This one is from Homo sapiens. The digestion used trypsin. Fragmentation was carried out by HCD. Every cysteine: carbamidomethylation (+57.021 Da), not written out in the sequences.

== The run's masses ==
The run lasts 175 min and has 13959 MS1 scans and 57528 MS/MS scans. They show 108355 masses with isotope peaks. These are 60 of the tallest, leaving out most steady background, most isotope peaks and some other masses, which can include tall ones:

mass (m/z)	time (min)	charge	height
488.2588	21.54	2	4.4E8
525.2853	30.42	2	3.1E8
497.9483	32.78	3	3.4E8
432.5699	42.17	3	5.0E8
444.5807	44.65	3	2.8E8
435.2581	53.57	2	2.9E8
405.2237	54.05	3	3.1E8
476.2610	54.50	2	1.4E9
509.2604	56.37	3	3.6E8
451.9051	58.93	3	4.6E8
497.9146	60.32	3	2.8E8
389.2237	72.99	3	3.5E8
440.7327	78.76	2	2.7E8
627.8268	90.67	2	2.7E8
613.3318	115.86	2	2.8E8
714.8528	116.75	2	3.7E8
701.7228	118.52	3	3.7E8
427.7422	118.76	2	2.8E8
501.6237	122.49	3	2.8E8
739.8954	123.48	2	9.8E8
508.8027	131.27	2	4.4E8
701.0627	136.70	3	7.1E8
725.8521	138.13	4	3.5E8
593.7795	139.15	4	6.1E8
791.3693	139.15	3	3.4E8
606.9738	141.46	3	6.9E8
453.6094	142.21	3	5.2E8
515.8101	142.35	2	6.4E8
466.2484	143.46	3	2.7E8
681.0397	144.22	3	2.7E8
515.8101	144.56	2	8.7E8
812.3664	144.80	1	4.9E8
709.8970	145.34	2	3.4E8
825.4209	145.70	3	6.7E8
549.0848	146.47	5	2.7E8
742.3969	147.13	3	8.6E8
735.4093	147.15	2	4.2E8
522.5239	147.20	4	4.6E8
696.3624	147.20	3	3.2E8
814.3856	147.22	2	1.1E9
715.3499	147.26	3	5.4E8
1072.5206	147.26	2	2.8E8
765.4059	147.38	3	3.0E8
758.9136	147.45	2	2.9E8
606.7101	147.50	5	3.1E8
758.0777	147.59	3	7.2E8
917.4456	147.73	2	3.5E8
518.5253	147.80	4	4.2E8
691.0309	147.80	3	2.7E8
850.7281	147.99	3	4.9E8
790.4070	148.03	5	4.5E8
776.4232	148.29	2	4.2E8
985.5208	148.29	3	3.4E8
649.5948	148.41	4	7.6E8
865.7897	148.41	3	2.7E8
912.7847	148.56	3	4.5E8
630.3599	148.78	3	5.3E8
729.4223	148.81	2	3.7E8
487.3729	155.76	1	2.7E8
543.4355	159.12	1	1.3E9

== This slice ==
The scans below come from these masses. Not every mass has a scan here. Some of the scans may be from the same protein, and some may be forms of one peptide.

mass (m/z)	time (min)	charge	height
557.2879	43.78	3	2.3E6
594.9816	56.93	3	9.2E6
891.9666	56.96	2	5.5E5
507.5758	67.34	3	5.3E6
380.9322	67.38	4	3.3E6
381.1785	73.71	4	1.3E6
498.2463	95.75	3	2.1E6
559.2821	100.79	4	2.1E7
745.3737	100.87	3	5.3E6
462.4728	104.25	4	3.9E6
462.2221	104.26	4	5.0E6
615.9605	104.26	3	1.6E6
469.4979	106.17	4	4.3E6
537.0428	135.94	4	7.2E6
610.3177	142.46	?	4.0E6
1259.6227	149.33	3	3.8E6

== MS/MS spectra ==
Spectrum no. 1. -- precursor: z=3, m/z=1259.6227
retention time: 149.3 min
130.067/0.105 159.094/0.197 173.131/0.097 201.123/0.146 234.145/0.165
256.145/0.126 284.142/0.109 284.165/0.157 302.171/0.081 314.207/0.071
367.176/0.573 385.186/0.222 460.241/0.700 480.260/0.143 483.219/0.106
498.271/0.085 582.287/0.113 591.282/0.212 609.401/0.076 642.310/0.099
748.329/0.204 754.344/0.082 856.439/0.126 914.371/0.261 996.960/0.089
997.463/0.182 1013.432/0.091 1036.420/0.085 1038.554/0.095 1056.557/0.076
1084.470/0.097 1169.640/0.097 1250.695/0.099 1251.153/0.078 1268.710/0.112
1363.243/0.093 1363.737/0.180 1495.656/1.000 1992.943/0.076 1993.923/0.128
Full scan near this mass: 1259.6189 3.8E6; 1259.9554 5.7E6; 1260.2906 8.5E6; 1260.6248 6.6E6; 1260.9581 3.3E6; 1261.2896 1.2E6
Sequence: SLIDGSSPVSILVWTTQPWTIPANEAVCYMPESK
How sure: fairly high
Runners-up: none
From: Isoleucine--tRNA ligase, mitochondrial (IARS2, Q9NSE4)
What each peak is: 159.094 = imm(W) | 173.131 = a2+ | 201.123 = b2+ | 234.145 = y2+ | 256.145 = internal-PW-CO | 284.142 = internal-PW | 314.207 = b3+ | 367.176 = internal-PWT-H2O | 385.186 = internal-PWT | 460.241 = y4+ | 483.219 = internal-PANEA | 498.271 = internal-PWTI | 582.287 = internal-PANEAV | 591.282 = y5+ | 642.310 = b7-H2O+ | 748.329 = y13++ | 754.344 = y6+ | 856.439 = b9+ | 914.371 = y7+ | 996.960 = y17++ | 997.463 = y17++ iso1 | 1038.554 = b11-H2O+ | 1056.557 = b11+ | 1084.470 = y9+ | 1169.640 = b12+ | 1250.695 = b13-H2O+ | 1268.710 = b13+ | 1495.656 = y13+

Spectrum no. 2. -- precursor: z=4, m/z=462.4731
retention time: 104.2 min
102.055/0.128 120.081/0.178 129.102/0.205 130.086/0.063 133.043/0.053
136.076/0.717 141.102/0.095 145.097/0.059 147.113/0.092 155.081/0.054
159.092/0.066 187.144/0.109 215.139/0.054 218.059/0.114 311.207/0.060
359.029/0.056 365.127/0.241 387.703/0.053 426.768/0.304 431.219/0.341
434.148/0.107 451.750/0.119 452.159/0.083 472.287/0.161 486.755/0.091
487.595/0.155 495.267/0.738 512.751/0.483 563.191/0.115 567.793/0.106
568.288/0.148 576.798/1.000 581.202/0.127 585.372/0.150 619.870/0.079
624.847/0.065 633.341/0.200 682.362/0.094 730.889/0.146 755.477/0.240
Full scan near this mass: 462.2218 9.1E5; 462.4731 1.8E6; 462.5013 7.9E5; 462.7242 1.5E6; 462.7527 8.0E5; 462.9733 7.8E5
Sequence: CGFSELYSWQRERK isolated at M+1
How sure: high
Runners-up: none
From: Isoleucine--tRNA ligase, mitochondrial (IARS2, Q9NSE4)
What each peak is: 102.055 = imm(E) | 120.081 = imm(F) | 129.102 = y1-H2O+ | 130.086 = y1-NH3+ | 133.043 = a1+ | 136.076 = imm(Y) | 147.113 = y1+ | 159.092 = imm(W) | 218.059 = b2+ | 365.127 = b3+ | 434.148 = b4-H2O+ | 451.750 = y6++ | 452.159 = b4+ | 486.755 = y7-NH3++ | 495.267 = y7++ | 563.191 = b5-H2O+ | 567.793 = y8-H2O++ | 568.288 = y8-NH3++ | 576.798 = y8++ | 581.202 = b5+ | 633.341 = y9++

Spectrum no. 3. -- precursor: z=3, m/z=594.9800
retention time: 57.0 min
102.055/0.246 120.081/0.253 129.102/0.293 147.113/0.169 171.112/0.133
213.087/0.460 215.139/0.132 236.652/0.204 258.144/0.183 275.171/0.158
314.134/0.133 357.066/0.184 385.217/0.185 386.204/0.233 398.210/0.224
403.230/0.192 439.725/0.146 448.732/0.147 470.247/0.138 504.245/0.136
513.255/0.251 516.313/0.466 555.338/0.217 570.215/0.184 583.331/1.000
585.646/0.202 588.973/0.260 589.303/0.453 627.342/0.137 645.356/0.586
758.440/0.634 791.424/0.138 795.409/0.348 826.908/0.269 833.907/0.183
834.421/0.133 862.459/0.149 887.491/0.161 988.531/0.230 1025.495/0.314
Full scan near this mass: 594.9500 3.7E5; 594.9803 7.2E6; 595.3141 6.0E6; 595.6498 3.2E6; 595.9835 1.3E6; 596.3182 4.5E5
Sequence: LGRQQPDTELEIQQK
How sure: high
Runners-up: none
From: Isoleucine--tRNA ligase, mitochondrial (IARS2, Q9NSE4)
What each peak is: 102.055 = imm(E) | 129.102 = y1-H2O+ | 147.113 = y1+ | 171.112 = b2+ | 213.087 = internal-PD | 258.144 = y2-NH3+ | 275.171 = y2+ | 314.134 = internal-PDT | 385.217 = y3-H2O+ | 386.204 = y3-NH3+ | 398.210 = b7++ | 403.230 = y3+ | 439.725 = b8-H2O++ | 448.732 = b8++ | 470.247 = internal-GRQQ | 504.245 = b9-H2O++ | 513.255 = b9++ | 516.313 = y4+ | 555.338 = a5+ | 583.331 = b5+ | 588.973 = p-H2O+++ | 589.303 = p-NH3+++ | 627.342 = y5-H2O+ | 645.356 = y5+ | 758.440 = y6+ | 795.409 = b7+ | 826.908 = y14-NH3++ | 887.491 = y7+ | 988.531 = y8+ | 1025.495 = b9+

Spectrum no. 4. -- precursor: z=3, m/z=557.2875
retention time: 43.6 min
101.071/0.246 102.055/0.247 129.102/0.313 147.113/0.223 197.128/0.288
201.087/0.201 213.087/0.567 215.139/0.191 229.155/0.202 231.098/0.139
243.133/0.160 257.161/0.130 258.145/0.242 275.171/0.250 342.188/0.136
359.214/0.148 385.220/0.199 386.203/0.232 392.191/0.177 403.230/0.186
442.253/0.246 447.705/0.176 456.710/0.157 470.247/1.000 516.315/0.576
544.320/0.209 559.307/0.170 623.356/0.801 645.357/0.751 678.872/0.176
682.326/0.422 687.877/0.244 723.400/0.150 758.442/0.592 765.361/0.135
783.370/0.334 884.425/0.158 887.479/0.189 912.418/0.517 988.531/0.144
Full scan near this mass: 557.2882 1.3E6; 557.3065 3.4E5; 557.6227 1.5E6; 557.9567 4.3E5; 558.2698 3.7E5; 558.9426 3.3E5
Compared with scan 3, the neutral mass is about 113.08 Da lighter. Shared peaks include scan 3's y1+, y2+, y3+, y4+, y5+, y6+, y7+ and y8+. Shifted by that mass, divided by the ion's charge: scan 3's b5+ to 470.247 (b4+ here), b7+ to 682.326 (b6+ here), b8++ to 392.191 (b7++ here), b9+ to 912.418 (b8+ here), b9++ to 456.710 (b8++ here).
Sequence: GRQQPDTELEIQQK
How sure: high
Runners-up: none
From: Isoleucine--tRNA ligase, mitochondrial (IARS2, Q9NSE4)
What each peak is: 101.071 = imm(Q) | 102.055 = imm(E) | 129.102 = y1-H2O+ | 147.113 = y1+ | 213.087 = internal-PD | 215.139 = internal-EL-CO | 231.098 = internal-TE | 243.133 = internal-EL | 257.161 = y2-H2O+ | 258.145 = y2-NH3+ | 275.171 = y2+ | 342.188 = b3+ | 385.220 = y3-H2O+ | 386.203 = y3-NH3+ | 392.191 = b7++ | 403.230 = y3+ | 442.253 = a4+ | 447.705 = b8-H2O++ | 456.710 = b8++ | 470.247 = b4+ | 516.315 = y4+ | 645.357 = y5+ | 682.326 = b6+ | 758.442 = y6+ | 765.361 = b7-H2O+ | 783.370 = b7+ | 884.425 = a8+ | 887.479 = y7+ | 912.418 = b8+ | 988.531 = y8+

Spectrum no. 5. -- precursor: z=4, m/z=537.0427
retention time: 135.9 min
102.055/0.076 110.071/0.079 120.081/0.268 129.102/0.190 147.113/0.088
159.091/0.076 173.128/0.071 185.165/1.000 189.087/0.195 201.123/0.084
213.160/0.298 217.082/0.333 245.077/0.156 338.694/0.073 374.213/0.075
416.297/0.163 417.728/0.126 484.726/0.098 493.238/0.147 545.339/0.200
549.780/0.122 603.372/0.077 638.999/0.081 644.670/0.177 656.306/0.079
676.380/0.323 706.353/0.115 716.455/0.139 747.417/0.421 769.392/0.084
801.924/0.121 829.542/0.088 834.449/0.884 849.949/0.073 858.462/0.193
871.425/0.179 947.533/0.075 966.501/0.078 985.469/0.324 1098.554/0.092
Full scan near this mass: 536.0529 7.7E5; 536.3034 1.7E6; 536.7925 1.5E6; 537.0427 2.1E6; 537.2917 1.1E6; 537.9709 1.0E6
Sequence: VLSELGREAQNLSAMEIRK isolated at M+1
How sure: high
Runners-up: none
From: Isoleucine--tRNA ligase, mitochondrial (IARS2, Q9NSE4)
What each peak is: 102.055 = imm(E) | 129.102 = y1-H2O+ | 147.113 = y1+ | 173.128 = internal-LS-CO | 185.165 = a2+ | 189.087 = internal-SE-CO | 201.123 = internal-LS | 213.160 = b2+ | 217.082 = internal-SE | 338.694 = y5++ | 374.213 = y6++ | 416.297 = y3+ | 417.728 = y7++ | 545.339 = y4+ | 644.670 = y17+++ | 676.380 = y5+ | 747.417 = y6+ | 801.924 = y14++ | 834.449 = y7+ | 849.949 = y15-NH3++ | 858.462 = y15++ | 947.533 = y8+ | 966.501 = y17++

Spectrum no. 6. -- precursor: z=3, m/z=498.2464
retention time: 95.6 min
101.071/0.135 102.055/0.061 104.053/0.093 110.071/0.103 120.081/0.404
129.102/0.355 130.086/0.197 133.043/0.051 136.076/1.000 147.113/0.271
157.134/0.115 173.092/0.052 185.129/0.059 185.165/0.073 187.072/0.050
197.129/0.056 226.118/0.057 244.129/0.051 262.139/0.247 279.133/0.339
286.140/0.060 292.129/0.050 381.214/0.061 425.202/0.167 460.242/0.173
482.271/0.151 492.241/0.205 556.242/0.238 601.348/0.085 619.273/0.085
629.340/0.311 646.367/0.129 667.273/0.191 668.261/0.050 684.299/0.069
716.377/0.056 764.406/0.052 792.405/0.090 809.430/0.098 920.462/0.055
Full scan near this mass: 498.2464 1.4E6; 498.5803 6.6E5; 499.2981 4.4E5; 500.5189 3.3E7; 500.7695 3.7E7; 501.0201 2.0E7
Sequence: QLRTFYQMYDK
How sure: high
Runners-up: none
From: Isoleucine--tRNA ligase, mitochondrial (IARS2, Q9NSE4)
What each peak is: 101.071 = a1+ | 104.053 = imm(M) | 120.081 = imm(F) | 129.102 = y1-H2O+ | 130.086 = y1-NH3+ | 136.076 = imm(Y) | 147.113 = y1+ | 244.129 = y2-H2O+ | 262.139 = y2+ | 292.129 = internal-YQ | 425.202 = y3+ | 460.242 = b7-H2O++ | 482.271 = b4-NH3+ | 492.241 = p-H2O+++ | 556.242 = y4+ | 629.340 = b5-NH3+ | 646.367 = b5+ | 667.273 = y5-NH3+ | 684.299 = y5+ | 792.405 = b6-NH3+ | 809.430 = b6+ | 920.462 = b7-NH3+

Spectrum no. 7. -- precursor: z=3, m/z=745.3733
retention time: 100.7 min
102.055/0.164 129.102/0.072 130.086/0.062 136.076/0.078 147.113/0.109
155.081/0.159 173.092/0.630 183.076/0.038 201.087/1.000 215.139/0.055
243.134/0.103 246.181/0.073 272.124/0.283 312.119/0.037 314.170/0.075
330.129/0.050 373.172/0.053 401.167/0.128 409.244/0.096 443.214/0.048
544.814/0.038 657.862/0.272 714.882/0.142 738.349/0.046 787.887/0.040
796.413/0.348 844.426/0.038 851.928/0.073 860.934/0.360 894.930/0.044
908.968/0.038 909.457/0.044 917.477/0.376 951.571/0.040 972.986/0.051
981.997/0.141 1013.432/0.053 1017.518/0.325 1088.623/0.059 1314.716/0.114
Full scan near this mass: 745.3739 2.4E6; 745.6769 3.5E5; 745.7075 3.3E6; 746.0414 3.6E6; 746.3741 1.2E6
Sequence: AEAELEYNPEHVSRSIYVK
How sure: high
Runners-up: none
From: Isoleucine--tRNA ligase, mitochondrial (IARS2, Q9NSE4)
What each peak is: 102.055 = imm(E) | 129.102 = y1-H2O+ | 130.086 = y1-NH3+ | 136.076 = imm(Y) | 147.113 = y1+ | 173.092 = a2+ | 183.076 = b2-H2O+ | 201.087 = b2+ | 215.139 = internal-EL-CO | 243.134 = internal-EL | 246.181 = y2+ | 272.124 = b3+ | 312.119 = internal-EAE-H2O | 314.170 = internal-AEL | 330.129 = internal-EAE | 373.172 = a4+ | 401.167 = b4+ | 409.244 = y3+ | 443.214 = internal-EAEL | 544.814 = y9++ | 657.862 = y11++ | 714.882 = y12++ | 796.413 = y13++ | 851.928 = y14-H2O++ | 860.934 = y14++ | 908.968 = y15-NH3++ | 917.477 = y15++ | 972.986 = y16-H2O++ | 981.997 = y16++ | 1017.518 = y17++ | 1088.623 = y9+ | 1314.716 = y11+

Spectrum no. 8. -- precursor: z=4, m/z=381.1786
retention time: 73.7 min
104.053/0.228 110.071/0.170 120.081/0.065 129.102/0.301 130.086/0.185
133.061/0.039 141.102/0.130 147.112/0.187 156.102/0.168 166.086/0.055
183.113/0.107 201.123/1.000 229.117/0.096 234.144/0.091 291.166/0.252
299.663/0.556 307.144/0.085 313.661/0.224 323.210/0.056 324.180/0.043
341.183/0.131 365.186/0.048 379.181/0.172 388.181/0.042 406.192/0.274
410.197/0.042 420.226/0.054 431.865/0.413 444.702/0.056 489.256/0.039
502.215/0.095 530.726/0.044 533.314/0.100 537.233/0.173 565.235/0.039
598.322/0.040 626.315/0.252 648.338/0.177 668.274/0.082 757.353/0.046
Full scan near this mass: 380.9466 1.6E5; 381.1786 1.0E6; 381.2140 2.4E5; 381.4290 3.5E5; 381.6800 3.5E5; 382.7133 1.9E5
Sequence: DIANRFHMMN[Deamidated]GSK
How sure: high
Runners-up: none
From: Isoleucine--tRNA ligase, mitochondrial (IARS2, Q9NSE4)
What each peak is: 104.053 = imm(M) | 110.071 = imm(H) | 120.081 = imm(F) | 129.102 = y1-H2O+ | 130.086 = y1-NH3+ | 147.112 = y1+ | 201.123 = a2+ | 229.117 = b2+ | 234.144 = y2+ | 291.166 = y3+ | 388.181 = y4-H2O+ | 406.192 = y4+ | 431.865 = y11+++ | 489.256 = internal-ANRF | 537.233 = y5+ | 668.274 = y6+

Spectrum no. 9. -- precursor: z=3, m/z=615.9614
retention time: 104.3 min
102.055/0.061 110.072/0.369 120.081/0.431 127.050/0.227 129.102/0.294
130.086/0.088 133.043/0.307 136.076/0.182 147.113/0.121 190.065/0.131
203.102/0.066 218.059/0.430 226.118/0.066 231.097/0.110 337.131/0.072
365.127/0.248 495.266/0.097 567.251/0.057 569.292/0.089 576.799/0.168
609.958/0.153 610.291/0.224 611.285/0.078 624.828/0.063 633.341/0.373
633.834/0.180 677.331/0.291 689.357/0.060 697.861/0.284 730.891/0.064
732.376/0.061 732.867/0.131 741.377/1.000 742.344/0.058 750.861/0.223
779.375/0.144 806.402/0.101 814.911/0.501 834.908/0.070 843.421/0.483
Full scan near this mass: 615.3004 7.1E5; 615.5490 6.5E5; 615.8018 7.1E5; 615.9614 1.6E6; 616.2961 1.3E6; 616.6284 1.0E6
Sequence: CGFSELYSWQRERK
How sure: high
Runners-up: none
From: Isoleucine--tRNA ligase, mitochondrial (IARS2, Q9NSE4)
What each peak is: 102.055 = imm(E) | 120.081 = imm(F) | 129.102 = y1-H2O+ | 130.086 = y1-NH3+ | 133.043 = a1+ | 136.076 = imm(Y) | 147.113 = y1+ | 190.065 = a2+ | 218.059 = b2+ | 337.131 = a3+ | 365.127 = b3+ | 495.266 = y7++ | 576.799 = y8++ | 609.958 = p-H2O+++ | 610.291 = p-NH3+++ | 624.828 = y9-NH3++ | 633.341 = y9++ | 697.861 = y10++ | 732.376 = y11-H2O++ | 732.867 = y11-NH3++ | 741.377 = y11++ | 806.402 = y12-NH3++ | 814.911 = y12++ | 834.908 = y13-NH3++ | 843.421 = y13++

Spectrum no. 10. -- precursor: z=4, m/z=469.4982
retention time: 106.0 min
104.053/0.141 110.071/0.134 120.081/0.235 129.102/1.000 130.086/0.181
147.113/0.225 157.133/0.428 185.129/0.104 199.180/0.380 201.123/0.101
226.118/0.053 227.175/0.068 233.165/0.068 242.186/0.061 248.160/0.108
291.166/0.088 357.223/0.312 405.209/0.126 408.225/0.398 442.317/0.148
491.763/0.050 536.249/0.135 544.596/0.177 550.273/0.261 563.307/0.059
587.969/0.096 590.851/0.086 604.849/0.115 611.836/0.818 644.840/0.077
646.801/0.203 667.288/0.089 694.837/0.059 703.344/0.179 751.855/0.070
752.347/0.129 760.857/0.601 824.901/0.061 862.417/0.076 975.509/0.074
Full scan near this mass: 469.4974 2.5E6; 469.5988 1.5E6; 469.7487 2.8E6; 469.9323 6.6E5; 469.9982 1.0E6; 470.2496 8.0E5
Sequence: ILKDIANRFHMMNGSK
How sure: high
Runners-up: none
From: Isoleucine--tRNA ligase, mitochondrial (IARS2, Q9NSE4)
What each peak is: 104.053 = imm(M) | 110.071 = imm(H) | 120.081 = imm(F) | 129.102 = y1-H2O+ | 130.086 = y1-NH3+ | 147.113 = y1+ | 157.133 = internal-IA-CO | 185.129 = internal-IA | 199.180 = a2+ | 227.175 = b2+ | 242.186 = internal-LK | 291.166 = y3+ | 405.209 = y4+ | 536.249 = y5+ | 550.273 = y14+++ | 587.969 = y15+++ | 604.849 = b10++ | 646.801 = y11++ | 667.288 = y6+ | 694.837 = y12-NH3++ | 703.344 = y12++ | 751.855 = y13-H2O++ | 752.347 = y13-NH3++ | 760.857 = y13++ | 824.901 = y14++

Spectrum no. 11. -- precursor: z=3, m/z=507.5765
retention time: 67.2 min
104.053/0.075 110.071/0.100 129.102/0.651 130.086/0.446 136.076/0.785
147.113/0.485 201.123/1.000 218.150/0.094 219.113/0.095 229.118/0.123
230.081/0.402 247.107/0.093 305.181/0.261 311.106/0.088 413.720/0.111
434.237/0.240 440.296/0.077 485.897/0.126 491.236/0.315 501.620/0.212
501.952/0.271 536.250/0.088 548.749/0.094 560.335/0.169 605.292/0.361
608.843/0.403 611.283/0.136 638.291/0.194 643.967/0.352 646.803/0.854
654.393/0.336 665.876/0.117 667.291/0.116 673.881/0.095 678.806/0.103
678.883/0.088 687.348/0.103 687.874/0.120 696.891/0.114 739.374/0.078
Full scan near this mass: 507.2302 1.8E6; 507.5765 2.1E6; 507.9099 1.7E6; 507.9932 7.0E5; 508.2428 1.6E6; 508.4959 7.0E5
Against scan 8, this peptide measures about 0.98 Da lighter. Shared peaks include that scan's b2+ and y1+. Shifted by that mass: that scan's y5+ to 536.250, y6+ to 667.291.
Sequence: DIANRFHMMNGSK
How sure: fairly high
Runners-up: none
From: Isoleucine--tRNA ligase, mitochondrial (IARS2, Q9NSE4)
What each peak is: 104.053 = imm(M) | 110.071 = imm(H) | 129.102 = y1-H2O+ | 130.086 = y1-NH3+ | 147.113 = y1+ | 201.123 = a2+ | 229.118 = b2+ | 536.250 = y5+ | 611.283 = y10++ | 638.291 = y11-NH3++ | 646.803 = y11++ | 667.291 = y6+ | 678.806 = b12-H2O++

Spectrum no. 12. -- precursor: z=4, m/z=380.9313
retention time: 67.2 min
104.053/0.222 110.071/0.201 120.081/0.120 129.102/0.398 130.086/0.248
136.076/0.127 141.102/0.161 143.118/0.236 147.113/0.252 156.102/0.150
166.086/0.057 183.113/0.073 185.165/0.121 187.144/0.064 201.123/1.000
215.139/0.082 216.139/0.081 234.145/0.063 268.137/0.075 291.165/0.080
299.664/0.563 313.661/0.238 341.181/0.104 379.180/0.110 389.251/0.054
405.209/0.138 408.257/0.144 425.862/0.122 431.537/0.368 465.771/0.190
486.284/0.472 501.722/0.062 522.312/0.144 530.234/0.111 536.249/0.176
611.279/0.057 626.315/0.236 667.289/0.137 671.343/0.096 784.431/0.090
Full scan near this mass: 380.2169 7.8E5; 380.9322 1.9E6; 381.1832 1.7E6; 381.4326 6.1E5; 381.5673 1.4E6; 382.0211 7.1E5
Same neutral mass as scan 11, at another charge and at about the same time. The peaks in common include that scan's y1+, y5+, y6+ and y10++.
Sequence: DIANRFHMMNGSK
How sure: high
Runners-up: none
From: Isoleucine--tRNA ligase, mitochondrial (IARS2, Q9NSE4)
What each peak is: 104.053 = imm(M) | 110.071 = imm(H) | 120.081 = imm(F) | 129.102 = y1-H2O+ | 130.086 = y1-NH3+ | 147.113 = y1+ | 201.123 = a2+ | 234.145 = y2+ | 291.165 = y3+ | 405.209 = y4+ | 431.537 = y11+++ | 536.249 = y5+ | 611.279 = y10++ | 667.289 = y6+

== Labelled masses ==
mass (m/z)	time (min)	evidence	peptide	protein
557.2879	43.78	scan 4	GRQQPDTELEIQQK	IARS2
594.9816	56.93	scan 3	LGRQQPDTELEIQQK	IARS2
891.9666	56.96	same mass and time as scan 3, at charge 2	LGRQQPDTELEIQQK	IARS2
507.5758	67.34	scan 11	DIANRFHMMNGSK	IARS2
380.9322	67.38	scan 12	DIANRFHMMNGSK	IARS2
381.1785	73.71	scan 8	DIANRFHMMN[Deamidated]GSK	IARS2
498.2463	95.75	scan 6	QLRTFYQMYDK	IARS2
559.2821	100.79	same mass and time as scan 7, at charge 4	AEAELEYNPEHVSRSIYVK	IARS2
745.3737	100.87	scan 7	AEAELEYNPEHVSRSIYVK	IARS2
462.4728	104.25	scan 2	CGFSELYSWQRERK isolated at M+1	IARS2
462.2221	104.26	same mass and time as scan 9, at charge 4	CGFSELYSWQRERK	IARS2
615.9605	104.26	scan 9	CGFSELYSWQRERK	IARS2
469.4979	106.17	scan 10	ILKDIANRFHMMNGSK	IARS2
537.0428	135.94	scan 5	VLSELGREAQNLSAMEIRK isolated at M+1	IARS2
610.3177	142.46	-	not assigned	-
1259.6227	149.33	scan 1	SLIDGSSPVSILVWTTQPWTIPANEAVCYMPESK	IARS2

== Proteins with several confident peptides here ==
- Scans 1, 2, 3, 4, 5, 6, 7, 8, 9, 10, 11 and 12: 9 peptides of Isoleucine--tRNA ligase, mitochondrial (IARS2, Q9NSE4). These scans cover residues 76-104, 131-146, 164-182, 223-233, 254-272 and 284-317 of its 1012 residues.